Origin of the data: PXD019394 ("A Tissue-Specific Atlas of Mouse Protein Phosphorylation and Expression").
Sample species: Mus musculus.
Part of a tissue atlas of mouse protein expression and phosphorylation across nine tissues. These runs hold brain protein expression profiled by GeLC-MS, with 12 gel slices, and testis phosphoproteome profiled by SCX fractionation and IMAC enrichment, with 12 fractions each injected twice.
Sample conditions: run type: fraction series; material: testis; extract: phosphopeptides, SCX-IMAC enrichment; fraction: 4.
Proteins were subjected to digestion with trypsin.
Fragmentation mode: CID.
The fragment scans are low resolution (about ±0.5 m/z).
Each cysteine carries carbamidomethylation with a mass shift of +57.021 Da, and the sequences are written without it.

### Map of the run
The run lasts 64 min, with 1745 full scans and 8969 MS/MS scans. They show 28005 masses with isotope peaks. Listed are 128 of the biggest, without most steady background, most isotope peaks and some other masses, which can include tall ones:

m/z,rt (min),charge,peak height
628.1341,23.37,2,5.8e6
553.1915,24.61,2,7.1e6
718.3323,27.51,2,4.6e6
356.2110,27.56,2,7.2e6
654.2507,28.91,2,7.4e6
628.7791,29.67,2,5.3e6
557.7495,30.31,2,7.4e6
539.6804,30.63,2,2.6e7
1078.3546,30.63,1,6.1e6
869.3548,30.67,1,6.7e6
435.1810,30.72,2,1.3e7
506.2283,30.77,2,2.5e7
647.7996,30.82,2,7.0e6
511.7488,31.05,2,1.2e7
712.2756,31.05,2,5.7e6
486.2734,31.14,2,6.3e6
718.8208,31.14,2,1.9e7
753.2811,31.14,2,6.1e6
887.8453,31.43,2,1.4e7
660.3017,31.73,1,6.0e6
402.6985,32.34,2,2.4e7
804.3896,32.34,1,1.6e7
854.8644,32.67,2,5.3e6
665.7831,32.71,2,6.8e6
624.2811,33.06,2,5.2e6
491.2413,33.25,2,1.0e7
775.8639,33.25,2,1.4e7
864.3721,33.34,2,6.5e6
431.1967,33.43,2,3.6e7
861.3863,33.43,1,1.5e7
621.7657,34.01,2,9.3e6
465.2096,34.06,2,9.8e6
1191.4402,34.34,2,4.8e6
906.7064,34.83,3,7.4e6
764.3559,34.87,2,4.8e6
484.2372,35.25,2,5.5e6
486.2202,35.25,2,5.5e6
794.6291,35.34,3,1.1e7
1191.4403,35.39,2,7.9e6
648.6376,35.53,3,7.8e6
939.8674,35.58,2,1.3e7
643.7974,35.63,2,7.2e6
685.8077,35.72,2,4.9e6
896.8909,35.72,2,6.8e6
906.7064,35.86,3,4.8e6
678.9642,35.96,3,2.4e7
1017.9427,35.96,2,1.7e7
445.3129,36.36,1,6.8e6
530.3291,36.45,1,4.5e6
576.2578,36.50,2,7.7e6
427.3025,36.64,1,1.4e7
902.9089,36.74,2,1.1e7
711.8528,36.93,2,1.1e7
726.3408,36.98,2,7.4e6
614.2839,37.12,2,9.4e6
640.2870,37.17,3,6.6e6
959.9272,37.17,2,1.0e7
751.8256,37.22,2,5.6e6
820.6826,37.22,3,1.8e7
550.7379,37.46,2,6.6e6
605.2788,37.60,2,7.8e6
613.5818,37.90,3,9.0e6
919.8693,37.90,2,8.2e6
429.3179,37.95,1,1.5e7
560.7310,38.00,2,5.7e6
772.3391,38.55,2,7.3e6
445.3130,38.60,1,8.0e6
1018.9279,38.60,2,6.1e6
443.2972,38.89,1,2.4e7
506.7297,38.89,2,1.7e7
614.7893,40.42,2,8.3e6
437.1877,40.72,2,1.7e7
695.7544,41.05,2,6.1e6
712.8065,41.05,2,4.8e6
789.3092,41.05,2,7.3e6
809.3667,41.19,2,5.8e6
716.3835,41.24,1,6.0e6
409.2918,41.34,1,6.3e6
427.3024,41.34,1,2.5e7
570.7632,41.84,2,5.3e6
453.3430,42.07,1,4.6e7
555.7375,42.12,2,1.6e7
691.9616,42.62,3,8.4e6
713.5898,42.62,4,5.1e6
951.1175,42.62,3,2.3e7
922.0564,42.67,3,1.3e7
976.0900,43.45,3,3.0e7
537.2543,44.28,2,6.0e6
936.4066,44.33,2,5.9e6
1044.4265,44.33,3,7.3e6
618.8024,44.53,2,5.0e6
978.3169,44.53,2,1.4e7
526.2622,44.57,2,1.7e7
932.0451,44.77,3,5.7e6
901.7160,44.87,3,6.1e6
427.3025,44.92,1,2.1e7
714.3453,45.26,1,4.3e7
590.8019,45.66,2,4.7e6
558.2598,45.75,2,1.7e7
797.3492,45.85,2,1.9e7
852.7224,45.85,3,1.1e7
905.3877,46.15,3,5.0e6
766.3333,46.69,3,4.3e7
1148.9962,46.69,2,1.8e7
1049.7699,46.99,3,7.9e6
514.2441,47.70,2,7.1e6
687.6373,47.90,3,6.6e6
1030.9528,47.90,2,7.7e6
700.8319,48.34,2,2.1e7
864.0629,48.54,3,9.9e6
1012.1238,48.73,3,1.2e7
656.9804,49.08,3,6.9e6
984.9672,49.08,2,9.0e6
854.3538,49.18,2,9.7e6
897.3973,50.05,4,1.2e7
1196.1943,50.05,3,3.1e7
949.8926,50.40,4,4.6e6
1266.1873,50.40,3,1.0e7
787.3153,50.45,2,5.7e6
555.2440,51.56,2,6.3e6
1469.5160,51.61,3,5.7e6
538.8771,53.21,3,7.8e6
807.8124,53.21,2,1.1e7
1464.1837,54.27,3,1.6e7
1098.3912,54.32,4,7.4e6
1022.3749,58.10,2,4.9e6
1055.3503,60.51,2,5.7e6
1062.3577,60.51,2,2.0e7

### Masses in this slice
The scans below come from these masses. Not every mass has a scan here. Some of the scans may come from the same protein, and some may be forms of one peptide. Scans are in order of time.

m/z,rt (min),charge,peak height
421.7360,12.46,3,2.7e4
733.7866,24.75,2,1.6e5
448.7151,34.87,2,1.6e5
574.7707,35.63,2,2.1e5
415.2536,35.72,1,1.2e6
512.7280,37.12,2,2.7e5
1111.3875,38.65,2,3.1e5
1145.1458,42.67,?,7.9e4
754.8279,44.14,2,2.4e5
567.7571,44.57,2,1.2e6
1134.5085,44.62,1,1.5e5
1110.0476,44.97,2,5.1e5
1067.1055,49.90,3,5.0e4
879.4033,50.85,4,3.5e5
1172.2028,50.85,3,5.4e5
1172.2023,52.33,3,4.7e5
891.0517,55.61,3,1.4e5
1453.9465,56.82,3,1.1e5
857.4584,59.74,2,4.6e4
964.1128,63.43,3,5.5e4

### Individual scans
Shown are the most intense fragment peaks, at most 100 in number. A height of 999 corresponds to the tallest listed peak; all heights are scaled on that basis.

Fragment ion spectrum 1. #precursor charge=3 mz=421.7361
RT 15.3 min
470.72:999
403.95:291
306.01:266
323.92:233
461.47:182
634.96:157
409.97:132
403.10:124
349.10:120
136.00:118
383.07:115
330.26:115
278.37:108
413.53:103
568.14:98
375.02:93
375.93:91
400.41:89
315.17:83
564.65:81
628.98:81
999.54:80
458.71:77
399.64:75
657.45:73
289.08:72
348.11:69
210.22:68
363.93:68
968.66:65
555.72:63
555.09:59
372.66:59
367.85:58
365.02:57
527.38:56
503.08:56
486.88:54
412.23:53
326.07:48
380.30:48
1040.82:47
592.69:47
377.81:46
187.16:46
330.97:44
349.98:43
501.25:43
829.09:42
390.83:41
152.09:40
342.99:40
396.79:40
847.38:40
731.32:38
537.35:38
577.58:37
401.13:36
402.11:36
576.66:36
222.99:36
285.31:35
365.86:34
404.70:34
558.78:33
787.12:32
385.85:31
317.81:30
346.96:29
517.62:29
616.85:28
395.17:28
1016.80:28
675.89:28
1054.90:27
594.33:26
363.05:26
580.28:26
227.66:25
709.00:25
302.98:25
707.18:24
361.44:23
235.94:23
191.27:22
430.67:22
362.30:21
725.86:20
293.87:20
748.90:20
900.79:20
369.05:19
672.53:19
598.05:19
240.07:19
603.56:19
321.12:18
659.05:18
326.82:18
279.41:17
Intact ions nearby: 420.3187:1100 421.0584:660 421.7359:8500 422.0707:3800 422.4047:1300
Proposed sequence: no reliable match

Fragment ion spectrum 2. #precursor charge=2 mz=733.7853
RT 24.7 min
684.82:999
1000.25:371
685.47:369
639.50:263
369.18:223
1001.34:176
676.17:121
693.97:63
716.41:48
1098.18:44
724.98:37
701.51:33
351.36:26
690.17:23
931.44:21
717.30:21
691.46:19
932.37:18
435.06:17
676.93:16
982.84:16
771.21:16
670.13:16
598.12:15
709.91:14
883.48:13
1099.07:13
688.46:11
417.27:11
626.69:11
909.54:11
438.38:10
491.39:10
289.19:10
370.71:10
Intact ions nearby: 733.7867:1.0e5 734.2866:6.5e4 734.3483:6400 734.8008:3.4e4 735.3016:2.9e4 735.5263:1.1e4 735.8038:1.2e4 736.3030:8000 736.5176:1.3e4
Proposed sequence: (pyro)-QSQCAGRCS(ph)PPR
How sure: very likely, 90%
Other candidates: none found
Interpreted peaks: {"y3": 369.18, "p-H3PO4(2+)": 684.82, "p-H2O(2+)": 724.98, "b8": 931.44, "b9-H3PO4": 1000.25, "b9-H3PO4 13C": 1001.34, "b9": 1098.18, "b9 13C": 1099.07}

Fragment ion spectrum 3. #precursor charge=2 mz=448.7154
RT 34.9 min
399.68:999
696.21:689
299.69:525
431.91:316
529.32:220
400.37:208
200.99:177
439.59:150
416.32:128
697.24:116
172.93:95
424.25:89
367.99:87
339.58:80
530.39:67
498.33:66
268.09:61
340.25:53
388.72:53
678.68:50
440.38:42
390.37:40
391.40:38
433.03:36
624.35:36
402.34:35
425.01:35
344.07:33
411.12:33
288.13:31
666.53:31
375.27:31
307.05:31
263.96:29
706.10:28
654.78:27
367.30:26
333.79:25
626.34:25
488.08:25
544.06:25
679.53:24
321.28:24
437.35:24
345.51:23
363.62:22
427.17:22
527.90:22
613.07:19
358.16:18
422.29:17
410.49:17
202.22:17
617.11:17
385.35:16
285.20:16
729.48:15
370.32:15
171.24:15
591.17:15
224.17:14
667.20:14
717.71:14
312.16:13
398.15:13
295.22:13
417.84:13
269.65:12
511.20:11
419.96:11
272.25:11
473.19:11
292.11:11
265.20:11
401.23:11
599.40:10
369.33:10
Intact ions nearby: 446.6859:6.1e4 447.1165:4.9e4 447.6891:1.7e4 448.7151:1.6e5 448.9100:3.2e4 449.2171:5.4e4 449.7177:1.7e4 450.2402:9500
Proposed sequence: SLS(ph)PGSIR
How sure: near certain, 98%
Other candidates: none found
Interpreted peaks: {"a2": 172.93, "b2": 200.99, "y2": 288.13, "y6-H3PO4(2+)": 299.69, "b3": 367.99, "y3": 375.27, "p-H3PO4(2+)": 399.68, "b5-H3PO4": 424.25, "p-H2O(2+)": 439.59, "y5": 529.32, "y5 13C": 530.39, "b7-H3PO4": 624.35, "y6": 696.21, "y6 13C": 697.24}

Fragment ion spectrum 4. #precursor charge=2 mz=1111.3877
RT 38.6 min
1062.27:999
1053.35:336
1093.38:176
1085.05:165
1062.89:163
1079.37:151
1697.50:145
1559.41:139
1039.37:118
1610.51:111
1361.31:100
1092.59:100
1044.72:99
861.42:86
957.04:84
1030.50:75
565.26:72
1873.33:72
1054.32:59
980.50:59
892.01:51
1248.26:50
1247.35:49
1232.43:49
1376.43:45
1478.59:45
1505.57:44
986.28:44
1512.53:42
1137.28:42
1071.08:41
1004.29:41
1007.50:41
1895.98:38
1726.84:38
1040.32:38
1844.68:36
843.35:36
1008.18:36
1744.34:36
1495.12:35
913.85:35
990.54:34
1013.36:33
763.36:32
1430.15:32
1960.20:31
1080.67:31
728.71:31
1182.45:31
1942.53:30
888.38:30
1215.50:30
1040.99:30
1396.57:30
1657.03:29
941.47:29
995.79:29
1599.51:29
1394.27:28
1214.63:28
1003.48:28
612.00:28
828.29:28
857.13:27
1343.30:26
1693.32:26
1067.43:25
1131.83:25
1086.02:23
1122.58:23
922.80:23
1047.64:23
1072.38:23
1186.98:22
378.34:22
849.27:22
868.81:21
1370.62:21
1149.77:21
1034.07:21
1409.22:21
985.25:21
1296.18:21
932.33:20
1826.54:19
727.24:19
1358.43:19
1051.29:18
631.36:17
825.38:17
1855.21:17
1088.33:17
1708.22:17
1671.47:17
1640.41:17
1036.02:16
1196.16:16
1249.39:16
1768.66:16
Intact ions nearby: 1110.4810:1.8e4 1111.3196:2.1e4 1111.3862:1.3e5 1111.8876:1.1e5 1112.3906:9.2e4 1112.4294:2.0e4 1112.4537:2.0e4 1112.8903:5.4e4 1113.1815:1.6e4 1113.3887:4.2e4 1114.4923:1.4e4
Proposed sequence: M(ox)DDFSSEEQFES(ph)ESESKD
How sure: very likely, 90%
Other candidates: M(ox)DDFSSEEQFESES(ph)ESKD (long shot, 5%)
Interpreted peaks (first sequence): {"y5": 565.26, "b5": 612.00, "y7-H3PO4": 763.36, "b7": 828.29, "y14(2+)": 849.27, "y7": 861.42, "y15(2+)": 922.80, "b8": 957.04, "b17-H3PO4(2+)": 995.79, "y9-H3PO4": 1039.37, "y9-H3PO4 13C": 1040.32, "b17(2+)": 1044.72, "p-H3PO4(2+)": 1062.27, "b9": 1085.05, "b9 13C": 1086.02, "y9": 1137.28, "b10": 1232.43, "y10-H2O": 1247.35, "y10-NH3": 1248.26, "y10-NH3 13C": 1249.39, "b11-H2O": 1343.30, "b11": 1361.31, "y11-H2O": 1376.43, "y11": 1394.27, "y12-H2O": 1505.57, "y13-H3PO4": 1512.53, "b13-H3PO4": 1559.41, "y14-H3PO4": 1599.51, "y13": 1610.51, "b13-NH3": 1640.41, "y14": 1697.50, "b14": 1744.34, "y15-H2O": 1826.54, "y15": 1844.68, "b15": 1873.33}

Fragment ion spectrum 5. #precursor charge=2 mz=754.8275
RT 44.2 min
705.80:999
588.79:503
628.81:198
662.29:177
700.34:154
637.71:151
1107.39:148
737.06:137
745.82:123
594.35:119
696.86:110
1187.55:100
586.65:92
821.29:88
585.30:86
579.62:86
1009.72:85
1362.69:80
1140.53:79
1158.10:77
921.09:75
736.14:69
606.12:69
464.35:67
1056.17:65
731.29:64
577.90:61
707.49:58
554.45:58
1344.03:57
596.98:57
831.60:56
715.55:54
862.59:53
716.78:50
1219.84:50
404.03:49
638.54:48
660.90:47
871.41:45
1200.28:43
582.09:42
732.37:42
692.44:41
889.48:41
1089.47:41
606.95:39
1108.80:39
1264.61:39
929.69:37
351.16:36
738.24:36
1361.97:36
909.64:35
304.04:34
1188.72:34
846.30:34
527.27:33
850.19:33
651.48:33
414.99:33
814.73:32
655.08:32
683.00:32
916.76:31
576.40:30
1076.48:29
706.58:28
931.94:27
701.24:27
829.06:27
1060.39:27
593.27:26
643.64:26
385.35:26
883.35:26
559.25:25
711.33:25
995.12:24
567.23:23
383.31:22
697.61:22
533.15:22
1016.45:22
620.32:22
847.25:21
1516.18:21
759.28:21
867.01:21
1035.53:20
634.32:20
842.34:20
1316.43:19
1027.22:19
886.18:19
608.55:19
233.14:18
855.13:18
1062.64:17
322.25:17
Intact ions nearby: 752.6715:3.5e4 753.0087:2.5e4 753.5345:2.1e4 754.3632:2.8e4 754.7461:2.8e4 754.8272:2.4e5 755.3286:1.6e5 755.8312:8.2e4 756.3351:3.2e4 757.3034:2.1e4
Proposed sequence: AYS(ph)PTCSPTLGFK
How sure: toss-up, 45%
Other candidates: AYSPTCS(ph)PTLGFK (long shot, 35%); AYSPT(ph)CSPTLGFK (long shot, 15%)
Interpreted peaks (first sequence): {"b3-H3PO4": 304.04, "y3": 351.16, "y4": 464.35, "b5-H2O": 582.09, "y11-H3PO4(2+)": 588.79, "y11-H2O(2+)": 628.81, "y11(2+)": 637.71, "y6": 662.29, "p-H3PO4(2+)": 705.80, "y7-H2O": 731.29, "p-H2O(2+)": 745.82, "b8-H3PO4": 846.30, "b9-H2O": 1027.22, "b10-H3PO4": 1060.39, "y10-H2O": 1089.47, "y10": 1107.39, "b12-H3PO4": 1264.61}

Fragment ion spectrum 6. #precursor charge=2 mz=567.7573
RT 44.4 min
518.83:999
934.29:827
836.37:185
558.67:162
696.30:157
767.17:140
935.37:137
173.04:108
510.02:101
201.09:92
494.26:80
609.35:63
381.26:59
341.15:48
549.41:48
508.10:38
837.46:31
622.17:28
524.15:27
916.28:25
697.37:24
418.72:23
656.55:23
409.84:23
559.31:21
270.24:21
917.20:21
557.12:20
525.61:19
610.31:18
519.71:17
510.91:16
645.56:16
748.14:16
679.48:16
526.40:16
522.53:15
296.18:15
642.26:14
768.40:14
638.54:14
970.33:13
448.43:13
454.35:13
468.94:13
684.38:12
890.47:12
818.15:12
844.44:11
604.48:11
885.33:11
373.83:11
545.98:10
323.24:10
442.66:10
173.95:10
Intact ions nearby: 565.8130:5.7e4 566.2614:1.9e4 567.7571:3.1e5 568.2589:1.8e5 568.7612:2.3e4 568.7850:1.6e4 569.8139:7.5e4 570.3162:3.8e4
Proposed sequence: SIS(ph)ASDLSFK
How sure: near certain, 99%
Other candidates: none found
Interpreted peaks: {"a2": 173.04, "b2": 201.09, "b3-H3PO4": 270.24, "b4-H3PO4": 341.15, "y3": 381.26, "y8-H3PO4(2+)": 418.72, "y4": 494.26, "b5-H2O": 508.10, "p-H3PO4(2+)": 518.83, "y9(2+)": 524.15, "p-H2O(2+)": 558.67, "y5": 609.35, "y5 13C": 610.31, "y6": 696.30, "y6 13C": 697.37, "y7": 767.17, "y8-H3PO4": 836.37, "y8-H3PO4 13C": 837.46, "b9-H3PO4": 890.47, "y8-H2O": 916.28, "y8": 934.29, "y8 13C": 935.37}

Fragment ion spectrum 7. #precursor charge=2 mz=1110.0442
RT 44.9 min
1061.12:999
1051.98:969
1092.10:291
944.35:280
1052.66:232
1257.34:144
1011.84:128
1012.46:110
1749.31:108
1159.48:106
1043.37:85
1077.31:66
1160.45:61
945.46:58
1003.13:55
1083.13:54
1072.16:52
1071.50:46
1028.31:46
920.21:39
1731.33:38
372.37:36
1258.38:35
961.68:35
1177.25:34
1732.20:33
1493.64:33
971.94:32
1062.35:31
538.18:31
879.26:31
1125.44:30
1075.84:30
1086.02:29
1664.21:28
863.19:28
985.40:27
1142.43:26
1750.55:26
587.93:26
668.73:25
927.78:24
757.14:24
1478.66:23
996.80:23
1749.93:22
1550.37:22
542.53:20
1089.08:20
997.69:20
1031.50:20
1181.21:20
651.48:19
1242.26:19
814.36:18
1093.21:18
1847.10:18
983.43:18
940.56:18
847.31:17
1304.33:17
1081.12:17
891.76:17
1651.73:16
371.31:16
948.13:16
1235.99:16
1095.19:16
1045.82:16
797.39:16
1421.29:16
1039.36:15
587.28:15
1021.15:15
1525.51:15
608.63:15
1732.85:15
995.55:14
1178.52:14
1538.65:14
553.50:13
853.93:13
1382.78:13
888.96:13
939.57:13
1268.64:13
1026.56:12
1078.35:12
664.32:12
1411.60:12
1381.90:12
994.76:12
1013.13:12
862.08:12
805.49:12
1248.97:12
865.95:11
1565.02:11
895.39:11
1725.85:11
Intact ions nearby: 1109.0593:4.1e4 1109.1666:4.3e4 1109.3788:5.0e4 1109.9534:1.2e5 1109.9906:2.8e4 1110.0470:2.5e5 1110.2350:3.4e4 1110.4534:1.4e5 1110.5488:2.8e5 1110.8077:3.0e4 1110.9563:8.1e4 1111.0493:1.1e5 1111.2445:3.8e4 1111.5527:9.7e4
Proposed sequence: EPLSSINPQKT(ph)PPVLS(ph)PVR
How sure: toss-up, 40%
Other candidates: EPLS(ph)SINPQKTPPVLS(ph)PVR (long shot, 35%); EPLSS(ph)INPQKTPPVLS(ph)PVR (long shot, 25%)
Interpreted peaks (first sequence): {"y4": 538.18, "y8": 944.35, "y8 13C": 945.46, "p-H3PO4(2+)": 1061.12, "y9": 1125.44, "y12": 1478.66}

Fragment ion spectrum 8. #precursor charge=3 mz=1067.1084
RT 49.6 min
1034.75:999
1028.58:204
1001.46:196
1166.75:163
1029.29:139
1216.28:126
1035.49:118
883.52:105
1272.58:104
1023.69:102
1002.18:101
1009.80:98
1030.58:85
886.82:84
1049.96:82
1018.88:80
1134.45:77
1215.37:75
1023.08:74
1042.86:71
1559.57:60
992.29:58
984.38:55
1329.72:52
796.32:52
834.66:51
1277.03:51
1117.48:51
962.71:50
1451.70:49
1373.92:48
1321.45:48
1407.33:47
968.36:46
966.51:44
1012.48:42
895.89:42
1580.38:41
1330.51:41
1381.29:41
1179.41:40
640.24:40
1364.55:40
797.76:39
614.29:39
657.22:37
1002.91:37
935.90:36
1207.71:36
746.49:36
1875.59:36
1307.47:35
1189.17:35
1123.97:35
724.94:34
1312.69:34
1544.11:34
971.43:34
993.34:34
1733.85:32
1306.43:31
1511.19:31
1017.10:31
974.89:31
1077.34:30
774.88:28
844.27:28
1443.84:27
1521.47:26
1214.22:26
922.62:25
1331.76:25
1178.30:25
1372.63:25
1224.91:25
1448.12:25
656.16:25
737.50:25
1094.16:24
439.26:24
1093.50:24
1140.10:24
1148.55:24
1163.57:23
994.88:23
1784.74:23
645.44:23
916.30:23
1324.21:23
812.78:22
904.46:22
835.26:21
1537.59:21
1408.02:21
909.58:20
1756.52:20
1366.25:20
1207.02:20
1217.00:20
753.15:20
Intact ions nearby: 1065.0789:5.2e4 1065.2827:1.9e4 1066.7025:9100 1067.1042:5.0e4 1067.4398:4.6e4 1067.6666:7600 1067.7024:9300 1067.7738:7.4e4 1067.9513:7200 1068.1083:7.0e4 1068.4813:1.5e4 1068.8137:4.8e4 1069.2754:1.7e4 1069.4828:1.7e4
Proposed sequence: LSLNNDIFEADSDSDQQS(ph)DTKEDIS(ph)PR
How sure: toss-up, 40%
Other candidates: LSLNNDIFEADSDS(ph)DQQSDTKEDIS(ph)PR (toss-up, 40%); LSLNNDIFEADSDSDQQSDT(ph)KEDIS(ph)PR (long shot, 5%); LSLNNDIFEADS(ph)DSDQQSDTKEDIS(ph)PR (long shot, 5%)
Interpreted peaks (first sequence): {"y3": 439.26, "b6": 657.22, "y6": 796.32, "y14(2+)": 883.52, "y22(3+)": 886.82, "y16(2+)": 984.38, "b9-H2O or y18-H3PO4(2+)": 1028.58, "b18(2+)": 1030.58, "p-H3PO4(3+)": 1034.75, "b10": 1117.48, "y20-H3PO4(2+)": 1166.75, "y10": 1307.47, "y22(2+)": 1329.72, "b24(2+)": 1381.29}

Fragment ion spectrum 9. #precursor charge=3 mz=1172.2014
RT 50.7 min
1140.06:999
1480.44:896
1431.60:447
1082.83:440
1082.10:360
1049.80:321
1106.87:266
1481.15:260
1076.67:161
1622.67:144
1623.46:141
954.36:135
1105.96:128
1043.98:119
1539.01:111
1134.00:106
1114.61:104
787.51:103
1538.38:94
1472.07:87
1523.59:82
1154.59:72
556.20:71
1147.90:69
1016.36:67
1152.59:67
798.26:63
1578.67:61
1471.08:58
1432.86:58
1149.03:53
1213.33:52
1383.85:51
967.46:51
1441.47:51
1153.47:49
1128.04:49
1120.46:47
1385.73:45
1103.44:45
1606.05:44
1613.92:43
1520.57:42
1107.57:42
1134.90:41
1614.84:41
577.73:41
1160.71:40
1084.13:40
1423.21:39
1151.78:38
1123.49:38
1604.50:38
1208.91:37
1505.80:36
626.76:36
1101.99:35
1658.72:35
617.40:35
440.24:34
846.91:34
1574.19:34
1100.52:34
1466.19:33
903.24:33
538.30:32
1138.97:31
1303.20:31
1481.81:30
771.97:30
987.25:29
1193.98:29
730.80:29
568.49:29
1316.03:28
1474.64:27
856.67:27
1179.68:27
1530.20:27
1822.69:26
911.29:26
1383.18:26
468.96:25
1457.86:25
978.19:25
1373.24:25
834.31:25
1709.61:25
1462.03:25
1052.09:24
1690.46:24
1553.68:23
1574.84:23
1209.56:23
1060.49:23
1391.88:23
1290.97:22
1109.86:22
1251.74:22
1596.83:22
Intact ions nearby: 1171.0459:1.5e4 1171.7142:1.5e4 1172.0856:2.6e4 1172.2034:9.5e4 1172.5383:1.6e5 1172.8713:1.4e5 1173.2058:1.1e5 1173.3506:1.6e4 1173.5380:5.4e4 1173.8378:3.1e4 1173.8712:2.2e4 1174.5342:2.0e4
Proposed sequence: AQAPTSPPCNSTPSSLLLNCS(ph)PSLS(ph)PLHPAPR
How sure: very likely, 90%
Other candidates: AQAPTSPPCNSTPSSLLLNCSPS(ph)LS(ph)PLHPAPR (long shot, 5%)
Interpreted peaks (first sequence): {"y4": 440.24, "b6-H2O": 538.30, "b6": 556.20, "y7": 787.51, "y8": 954.36, "y17-H3PO4(2+)": 967.46, "y28-H2O(3+)": 1043.98, "y28(3+) or y29-H3PO4(3+)": 1049.80, "y29(3+)": 1082.10, "y30(3+)": 1105.96, "y10": 1154.59, "y11": 1251.74, "y23(2+)": 1303.20, "y25(2+)": 1431.60, "y27-H3PO4(2+)": 1474.64, "y26(2+)": 1480.44, "y27(2+)": 1523.59, "b28(2+)": 1538.38, "b16": 1596.83, "y29(2+) or b30(2+)": 1622.67}

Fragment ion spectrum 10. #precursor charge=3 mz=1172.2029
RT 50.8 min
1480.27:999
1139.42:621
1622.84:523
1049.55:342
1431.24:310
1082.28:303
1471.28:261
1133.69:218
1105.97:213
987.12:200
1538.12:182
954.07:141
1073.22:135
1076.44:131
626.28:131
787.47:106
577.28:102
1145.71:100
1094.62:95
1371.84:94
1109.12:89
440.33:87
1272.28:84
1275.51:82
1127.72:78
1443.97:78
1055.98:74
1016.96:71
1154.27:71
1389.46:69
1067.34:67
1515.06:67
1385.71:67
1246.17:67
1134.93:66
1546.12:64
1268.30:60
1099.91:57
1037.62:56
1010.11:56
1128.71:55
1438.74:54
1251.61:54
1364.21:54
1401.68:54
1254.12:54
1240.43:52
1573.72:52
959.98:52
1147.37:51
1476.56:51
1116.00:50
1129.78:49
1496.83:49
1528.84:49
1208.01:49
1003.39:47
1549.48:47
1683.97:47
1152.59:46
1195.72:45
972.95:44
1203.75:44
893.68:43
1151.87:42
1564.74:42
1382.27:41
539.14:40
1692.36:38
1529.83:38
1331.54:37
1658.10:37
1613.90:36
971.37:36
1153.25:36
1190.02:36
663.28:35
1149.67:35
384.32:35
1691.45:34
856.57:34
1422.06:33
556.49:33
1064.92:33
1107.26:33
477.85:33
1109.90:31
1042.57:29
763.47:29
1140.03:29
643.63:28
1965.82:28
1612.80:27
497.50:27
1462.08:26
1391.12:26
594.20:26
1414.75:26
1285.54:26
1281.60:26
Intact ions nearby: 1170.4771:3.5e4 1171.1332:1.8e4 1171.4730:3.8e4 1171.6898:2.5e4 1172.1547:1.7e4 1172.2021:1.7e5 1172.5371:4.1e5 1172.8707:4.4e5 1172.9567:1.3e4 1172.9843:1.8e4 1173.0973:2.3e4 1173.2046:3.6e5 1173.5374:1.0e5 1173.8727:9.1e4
Proposed sequence: AQAPTSPPCNSTPSSLLLNCS(ph)PSLS(ph)PLHPAPR
How sure: long shot, 35%
Other candidates: AQAPTSPPCNST(ph)PSSLLLNCSPSLS(ph)PLHPAPR (long shot, 15%); AQAPTSPPCNSTPS(ph)SLLLNCSPSLS(ph)PLHPAPR (long shot, 15%); AQAPTSPPCNSTPSS(ph)LLLNCSPSLS(ph)PLHPAPR (long shot, 15%)
Interpreted peaks (first sequence): {"y4": 440.33, "y5": 577.28, "y11(2+)": 626.28, "y7": 787.47, "y8-H3PO4": 856.57, "y26(3+)": 987.12, "y30-H3PO4(3+)": 1073.22, "y29(3+)": 1082.28, "y19-H2O(2+) or b11-NH3": 1094.62, "y30(3+)": 1105.97, "p-H3PO4(3+)": 1139.42, "y22(2+)": 1246.17, "y11": 1251.61, "y23-H3PO4(2+)": 1254.12, "b24-H2O(2+)": 1272.28, "b26-H3PO4(2+)": 1364.21, "y26-H3PO4(2+) or y25(2+)": 1431.24, "y26-H2O(2+)": 1471.28, "y26(2+)": 1480.27, "b28(2+) or b29-H3PO4(2+)": 1538.12, "y29(2+)": 1622.84}

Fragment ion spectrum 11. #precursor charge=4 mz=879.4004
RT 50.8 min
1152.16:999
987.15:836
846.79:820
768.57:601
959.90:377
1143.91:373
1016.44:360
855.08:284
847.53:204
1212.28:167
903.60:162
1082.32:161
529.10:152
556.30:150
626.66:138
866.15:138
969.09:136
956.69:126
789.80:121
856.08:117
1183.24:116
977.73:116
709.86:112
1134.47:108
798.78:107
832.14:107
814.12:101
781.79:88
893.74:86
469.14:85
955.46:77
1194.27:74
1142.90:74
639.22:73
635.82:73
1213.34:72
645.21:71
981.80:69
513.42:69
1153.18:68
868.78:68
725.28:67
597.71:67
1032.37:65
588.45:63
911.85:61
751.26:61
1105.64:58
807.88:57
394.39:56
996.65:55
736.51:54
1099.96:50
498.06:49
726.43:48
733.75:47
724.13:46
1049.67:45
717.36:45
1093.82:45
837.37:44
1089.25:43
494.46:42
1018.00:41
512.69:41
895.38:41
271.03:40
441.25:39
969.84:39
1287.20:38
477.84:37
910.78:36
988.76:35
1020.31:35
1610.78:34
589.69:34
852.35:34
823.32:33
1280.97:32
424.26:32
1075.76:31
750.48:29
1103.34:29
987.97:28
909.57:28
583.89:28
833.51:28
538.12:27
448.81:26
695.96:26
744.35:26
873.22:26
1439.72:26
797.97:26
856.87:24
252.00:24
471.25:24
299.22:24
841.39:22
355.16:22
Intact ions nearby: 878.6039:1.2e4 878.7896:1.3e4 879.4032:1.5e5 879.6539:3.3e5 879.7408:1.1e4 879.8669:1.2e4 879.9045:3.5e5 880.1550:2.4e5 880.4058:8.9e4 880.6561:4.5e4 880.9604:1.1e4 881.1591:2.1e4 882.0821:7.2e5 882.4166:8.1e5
Proposed sequence: AQAPTSPPCNSTPSSLLLNCS(ph)PSLS(ph)PLHPAPR
How sure: very likely, 85%
Other candidates: AQAPTSPPCNSTPSSLLLNCS(ph)PS(ph)LSPLHPAPR (long shot, 10%)
Interpreted peaks (first sequence): {"b3": 271.03, "b5": 469.14, "y10-H3PO4(2+)": 529.10, "b6": 556.30, "y11(2+)": 626.66, "y12(2+)": 709.86, "b8": 750.48, "y20(3+)": 768.57, "y13(2+) or b16-H2O(2+)": 789.80, "y14-H3PO4(2+)": 797.97, "b16(2+)": 798.78, "y14(2+) or b17-H2O(2+)": 846.79, "p-H3PO4(4+)": 855.08, "y16(2+)": 959.90, "b19(2+)": 969.09, "y26(3+)": 987.15, "y17(2+) or y27(3+)": 1016.44, "y29(3+)": 1082.32, "y20(2+)": 1152.16}

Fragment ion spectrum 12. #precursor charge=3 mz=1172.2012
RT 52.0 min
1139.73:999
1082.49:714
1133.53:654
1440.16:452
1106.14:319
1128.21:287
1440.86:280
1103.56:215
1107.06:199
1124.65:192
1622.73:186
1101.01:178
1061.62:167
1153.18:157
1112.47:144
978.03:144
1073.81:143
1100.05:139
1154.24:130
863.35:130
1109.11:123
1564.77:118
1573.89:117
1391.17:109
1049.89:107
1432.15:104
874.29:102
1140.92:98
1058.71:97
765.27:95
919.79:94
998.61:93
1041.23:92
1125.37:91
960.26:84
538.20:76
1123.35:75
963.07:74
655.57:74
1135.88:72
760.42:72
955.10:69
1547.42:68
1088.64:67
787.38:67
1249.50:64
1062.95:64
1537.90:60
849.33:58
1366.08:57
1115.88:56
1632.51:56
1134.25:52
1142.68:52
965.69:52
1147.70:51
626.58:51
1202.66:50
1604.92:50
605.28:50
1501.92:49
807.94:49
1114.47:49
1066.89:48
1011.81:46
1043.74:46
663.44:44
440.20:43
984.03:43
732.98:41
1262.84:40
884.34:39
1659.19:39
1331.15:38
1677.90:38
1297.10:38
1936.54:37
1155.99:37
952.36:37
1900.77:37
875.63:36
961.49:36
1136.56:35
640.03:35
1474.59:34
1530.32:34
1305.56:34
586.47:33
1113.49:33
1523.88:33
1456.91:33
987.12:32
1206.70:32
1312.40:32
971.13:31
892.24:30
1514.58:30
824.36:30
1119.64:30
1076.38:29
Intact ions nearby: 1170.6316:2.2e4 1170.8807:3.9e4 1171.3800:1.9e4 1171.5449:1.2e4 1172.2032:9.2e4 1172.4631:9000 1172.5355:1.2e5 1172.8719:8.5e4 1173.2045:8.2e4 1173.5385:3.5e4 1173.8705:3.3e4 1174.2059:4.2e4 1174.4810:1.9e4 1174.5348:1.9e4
Proposed sequence: AQAPTS(ph)PPCNSTPSSLLLNCSPSLS(ph)PLHPAPR
How sure: long shot, 35%
Other candidates: AQAPTS(ph)PPCNSTPSSLLLNCSPS(ph)LSPLHPAPR (long shot, 30%); AQAPTS(ph)PPCNSTPSSLLLNCS(ph)PSLSPLHPAPR (long shot, 25%)
Interpreted peaks (first sequence): {"y4": 440.20, "b6-H3PO4": 538.20, "y7": 787.38, "y15(2+) or y24-H3PO4(3+)": 863.35, "y16(2+)": 919.79, "b19-H3PO4(2+)": 960.26, "y18-H3PO4(2+)": 971.13, "y28(3+) or y29-H3PO4(3+)": 1049.89, "y29(3+)": 1082.49, "y30-H2O(3+)": 1100.05, "y30(3+)": 1106.14, "y20(2+)": 1112.47, "y10-H2O": 1136.56, "p-H3PO4(3+)": 1139.73, "y26-H3PO4(2+)": 1391.17, "y26(2+)": 1440.16, "y27(2+)": 1523.88, "b29-H3PO4(2+)": 1537.90}

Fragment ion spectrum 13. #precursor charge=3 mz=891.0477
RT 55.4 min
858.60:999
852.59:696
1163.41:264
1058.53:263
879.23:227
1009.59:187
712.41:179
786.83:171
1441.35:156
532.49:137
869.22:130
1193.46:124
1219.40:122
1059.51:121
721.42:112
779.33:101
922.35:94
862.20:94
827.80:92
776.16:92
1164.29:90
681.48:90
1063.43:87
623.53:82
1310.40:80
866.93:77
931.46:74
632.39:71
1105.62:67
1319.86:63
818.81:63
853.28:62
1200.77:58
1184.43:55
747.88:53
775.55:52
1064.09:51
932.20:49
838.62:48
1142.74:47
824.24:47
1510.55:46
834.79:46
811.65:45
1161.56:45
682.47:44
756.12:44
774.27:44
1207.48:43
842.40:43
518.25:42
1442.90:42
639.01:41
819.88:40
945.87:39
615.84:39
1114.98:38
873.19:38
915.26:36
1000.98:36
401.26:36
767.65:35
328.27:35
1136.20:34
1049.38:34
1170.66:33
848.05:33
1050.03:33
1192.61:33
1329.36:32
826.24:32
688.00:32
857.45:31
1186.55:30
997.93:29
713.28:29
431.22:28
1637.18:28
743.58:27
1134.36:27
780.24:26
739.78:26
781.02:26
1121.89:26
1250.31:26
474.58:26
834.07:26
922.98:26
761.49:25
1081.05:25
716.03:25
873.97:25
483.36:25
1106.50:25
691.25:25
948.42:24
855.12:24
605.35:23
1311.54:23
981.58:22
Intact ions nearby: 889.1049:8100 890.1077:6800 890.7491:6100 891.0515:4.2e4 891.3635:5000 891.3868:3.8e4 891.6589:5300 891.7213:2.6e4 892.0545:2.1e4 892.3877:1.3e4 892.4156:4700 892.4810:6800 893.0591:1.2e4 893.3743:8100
Proposed sequence: SEEPLPEHDFEMS(ph)PSS(ph)PTLLLR
How sure: very likely, 85%
Other candidates: SEEPLPEHDFEMS(ph)PS(ph)SPTLLLR (long shot, 10%)
Interpreted peaks (first sequence): {"y3": 401.26, "y9(2+)": 532.49, "y11(2+)": 681.48, "y6": 712.41, "y6 13C": 713.28, "b12(2+)": 721.42, "y19(3+)": 776.16, "y14-H3PO4(2+)": 827.80, "b14(2+)": 853.28, "p-H3PO4(3+)": 858.60, "y21(3+) or y7-NH3": 862.20, "y7": 879.23, "b16-H3PO4(2+)": 931.46, "y8-H2O": 948.42, "y17-H3PO4(2+) or y16(2+)": 1009.59, "y17(2+)": 1058.53, "y9": 1063.43, "y19(2+) or b10-H2O": 1163.41, "y20-NH3(2+) or y20-H2O(2+)": 1219.40, "b11": 1310.40, "b11 13C": 1311.54, "b12": 1441.35, "b13-H3PO4": 1510.55}

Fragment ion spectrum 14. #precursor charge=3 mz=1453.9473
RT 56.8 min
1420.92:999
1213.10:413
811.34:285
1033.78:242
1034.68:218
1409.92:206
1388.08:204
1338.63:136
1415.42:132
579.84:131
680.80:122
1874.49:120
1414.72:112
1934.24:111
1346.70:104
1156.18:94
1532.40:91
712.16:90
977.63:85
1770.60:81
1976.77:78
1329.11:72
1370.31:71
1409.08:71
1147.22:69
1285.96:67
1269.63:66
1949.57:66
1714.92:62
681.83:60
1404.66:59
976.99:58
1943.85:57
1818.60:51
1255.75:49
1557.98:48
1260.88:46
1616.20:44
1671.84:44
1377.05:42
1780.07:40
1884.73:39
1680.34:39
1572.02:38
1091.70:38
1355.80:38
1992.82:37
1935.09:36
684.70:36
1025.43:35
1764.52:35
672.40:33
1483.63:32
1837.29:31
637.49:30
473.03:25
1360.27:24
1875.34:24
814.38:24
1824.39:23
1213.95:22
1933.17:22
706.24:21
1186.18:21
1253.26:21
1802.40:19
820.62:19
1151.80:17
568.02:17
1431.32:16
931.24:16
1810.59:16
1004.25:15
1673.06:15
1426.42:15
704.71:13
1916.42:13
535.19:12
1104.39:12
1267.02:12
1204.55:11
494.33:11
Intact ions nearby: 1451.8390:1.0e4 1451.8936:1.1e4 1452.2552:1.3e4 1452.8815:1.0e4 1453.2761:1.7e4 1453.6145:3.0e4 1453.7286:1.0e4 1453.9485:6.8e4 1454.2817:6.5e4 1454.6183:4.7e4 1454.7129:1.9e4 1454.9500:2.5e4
Proposed sequence: YIESPLES(ph)ES(ph)PNDSLILEDDSEDFISDNREEN(deam)QNVR with an M+1 precursor
How sure: long shot, 25%
Other candidates: YIESPLES(ph)ES(ph)PNDSLILEDDSEDFISDNREENQN(deam)VR with an M+1 precursor (long shot, 20%); YIESPLES(ph)ES(ph)PNDSLILEDDSEDFISDN(deam)REENQNVR with an M+1 precursor (long shot, 20%); YIESPLES(ph)ES(ph)PNDSLILEDDSEDFISDNREENQNVR with an M+2 precursor (long shot, 10%)
Interpreted peaks (first sequence): {"y13(2+) or b13(2+)": 811.34, "b7-H2O": 814.38, "y16(2+)": 976.99, "y19(2+)": 1156.18, "y20(2+)": 1213.10, "y21(2+)": 1269.63, "p-H3PO4(3+)": 1420.92, "y26(2+)": 1532.40, "y27(2+)": 1616.20, "y28-H2O(2+)": 1671.84, "y29(2+)": 1764.52, "y30-H3PO4(2+)": 1780.07, "y32-H3PO4(2+)": 1884.73, "y32(2+)": 1934.24, "y34-H3PO4(2+)": 1992.82}

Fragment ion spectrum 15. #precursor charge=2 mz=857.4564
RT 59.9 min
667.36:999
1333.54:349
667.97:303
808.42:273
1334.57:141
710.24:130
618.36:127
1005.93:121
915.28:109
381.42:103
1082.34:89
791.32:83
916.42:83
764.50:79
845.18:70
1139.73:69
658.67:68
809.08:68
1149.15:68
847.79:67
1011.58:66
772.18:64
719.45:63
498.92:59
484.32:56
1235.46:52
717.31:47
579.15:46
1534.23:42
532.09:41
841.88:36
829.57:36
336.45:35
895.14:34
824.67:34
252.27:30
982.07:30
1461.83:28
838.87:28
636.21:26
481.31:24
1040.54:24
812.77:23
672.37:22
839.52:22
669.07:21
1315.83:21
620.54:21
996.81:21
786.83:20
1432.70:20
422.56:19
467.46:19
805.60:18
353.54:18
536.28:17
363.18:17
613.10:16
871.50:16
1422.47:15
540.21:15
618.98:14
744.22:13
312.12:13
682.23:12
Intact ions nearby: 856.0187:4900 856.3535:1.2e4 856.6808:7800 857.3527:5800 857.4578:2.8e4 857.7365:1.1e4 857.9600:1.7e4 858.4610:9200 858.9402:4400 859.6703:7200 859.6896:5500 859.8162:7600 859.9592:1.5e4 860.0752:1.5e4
Proposed sequence: APLVPPGS(ph)PVVNALFR
How sure: near certain, 99%
Other candidates: none found
Interpreted peaks: {"b4-H2O": 363.18, "b4": 381.42, "y12-H3PO4(2+)": 618.36, "y5": 620.54, "y12(2+)": 667.36, "y6": 719.45, "p-H3PO4(2+)": 808.42, "y8": 915.28, "y9": 1082.34, "y12-H3PO4": 1235.46, "y12": 1333.54, "y12 13C": 1334.57}

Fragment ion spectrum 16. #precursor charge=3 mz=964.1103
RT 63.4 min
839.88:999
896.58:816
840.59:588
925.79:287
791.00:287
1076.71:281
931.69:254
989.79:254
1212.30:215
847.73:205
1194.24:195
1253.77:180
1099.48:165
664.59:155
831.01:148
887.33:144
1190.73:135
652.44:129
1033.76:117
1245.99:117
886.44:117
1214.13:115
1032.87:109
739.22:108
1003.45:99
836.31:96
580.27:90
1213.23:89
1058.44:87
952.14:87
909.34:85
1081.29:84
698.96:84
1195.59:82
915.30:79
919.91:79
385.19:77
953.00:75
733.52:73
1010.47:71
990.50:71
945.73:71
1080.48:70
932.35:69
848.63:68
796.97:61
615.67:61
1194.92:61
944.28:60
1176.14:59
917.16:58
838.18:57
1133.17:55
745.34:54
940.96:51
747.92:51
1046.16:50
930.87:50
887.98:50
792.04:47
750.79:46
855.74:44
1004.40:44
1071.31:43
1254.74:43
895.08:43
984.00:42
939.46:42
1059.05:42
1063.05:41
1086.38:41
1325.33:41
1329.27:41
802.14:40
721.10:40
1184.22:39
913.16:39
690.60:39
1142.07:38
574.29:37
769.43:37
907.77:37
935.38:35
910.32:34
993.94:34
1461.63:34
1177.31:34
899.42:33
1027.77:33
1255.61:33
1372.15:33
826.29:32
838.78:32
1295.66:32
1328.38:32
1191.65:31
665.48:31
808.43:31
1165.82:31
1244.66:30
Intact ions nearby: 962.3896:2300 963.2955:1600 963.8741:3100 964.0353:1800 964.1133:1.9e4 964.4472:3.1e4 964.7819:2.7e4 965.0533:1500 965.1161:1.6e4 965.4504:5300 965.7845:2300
Proposed sequence: FSFEDLSSWLPSS(ph)PARSPS(ph)PAVPLR
How sure: toss-up, 55%
Other candidates: FSFEDLSSWLPSS(ph)PARS(ph)PSPAVPLR (long shot, 35%)
Interpreted peaks (first sequence): {"y3": 385.19, "y10(2+)": 580.27, "y6": 652.44, "y12(2+)": 664.59, "b12(2+) or y13-H3PO4(2+)": 698.96, "b6": 739.22, "y13(2+)": 747.92, "b7": 826.29, "b14(2+) or y15-H2O(2+)": 831.01, "y15(2+)": 839.88, "y16-H3PO4(2+)": 847.73, "y16(2+)": 896.58, "p-H3PO4(3+)": 931.69, "y18-H3PO4(2+)": 984.00, "y17(2+)": 989.79, "y9": 1003.45, "y9 13C": 1004.40, "y18(2+)": 1032.87, "y19(2+)": 1076.71, "b9-H2O": 1081.29, "b9": 1099.48, "y20(2+)": 1133.17, "y21(2+)": 1190.73, "b22(2+)": 1253.77, "y24(2+)": 1372.15}

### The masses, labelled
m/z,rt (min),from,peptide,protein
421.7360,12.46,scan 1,no label,-
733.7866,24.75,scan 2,(pyro)-QSQCAGRCS(ph)PPR,Ahdc1
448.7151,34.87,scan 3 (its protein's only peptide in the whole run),SLS(ph)PGSIR,Fam186b (rests on one peptide)
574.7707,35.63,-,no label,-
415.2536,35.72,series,"probably a PEG-type polymer or detergent, one of a series 44.026 Da apart in neutral mass",-
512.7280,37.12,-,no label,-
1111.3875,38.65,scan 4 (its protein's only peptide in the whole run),M(ox)DDFSSEEQFES(ph)ESESKD (site uncertain),Adam2 (rests on one peptide)
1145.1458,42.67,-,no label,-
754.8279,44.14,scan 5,AYS(ph)PTCSPTLGFK (site uncertain),Ahdc1
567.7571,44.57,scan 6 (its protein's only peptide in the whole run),SIS(ph)ASDLSFK,Ccdc18 (rests on one peptide)
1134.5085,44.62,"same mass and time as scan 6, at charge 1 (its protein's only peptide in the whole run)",SIS(ph)ASDLSFK,Ccdc18 (rests on one peptide)
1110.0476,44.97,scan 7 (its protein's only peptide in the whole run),EPLSSINPQKT(ph)PPVLS(ph)PVR (site uncertain),Taf3 (rests on one peptide)
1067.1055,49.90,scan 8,LSLNNDIFEADSDSDQQS(ph)DTKEDIS(ph)PR (site uncertain),Mphosph8
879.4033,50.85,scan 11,AQAPTSPPCNSTPSSLLLNCS(ph)PSLS(ph)PLHPAPR (site uncertain),Acd
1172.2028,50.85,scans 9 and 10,AQAPTSPPCNSTPSSLLLNCS(ph)PSLS(ph)PLHPAPR (site uncertain),Acd
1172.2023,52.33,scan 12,AQAPTS(ph)PPCNSTPSSLLLNCSPSLS(ph)PLHPAPR (site uncertain),Acd
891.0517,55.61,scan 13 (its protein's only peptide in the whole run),SEEPLPEHDFEMS(ph)PSS(ph)PTLLLR (site uncertain),Kansl1l (rests on one peptide)
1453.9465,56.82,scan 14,YIESPLES(ph)ES(ph)PNDSLILEDDSEDFISDNREEN(deam)QNVR with an M+1 precursor (only a guess),"Mphosph8, if the peptide is right"
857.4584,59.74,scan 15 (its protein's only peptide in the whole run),APLVPPGS(ph)PVVNALFR,Isyna1 (rests on one peptide)
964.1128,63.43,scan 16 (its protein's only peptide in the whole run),FSFEDLSSWLPSS(ph)PARSPS(ph)PAVPLR (site uncertain),Nfrkb (rests on one peptide)

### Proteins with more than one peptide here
- Scans 2 and 5: 2 peptides of Transcription factor Gibbin (Ahdc1, Q6PAL7). These scans cover residues 622-633 and 1390-1402 of its 1594 residues.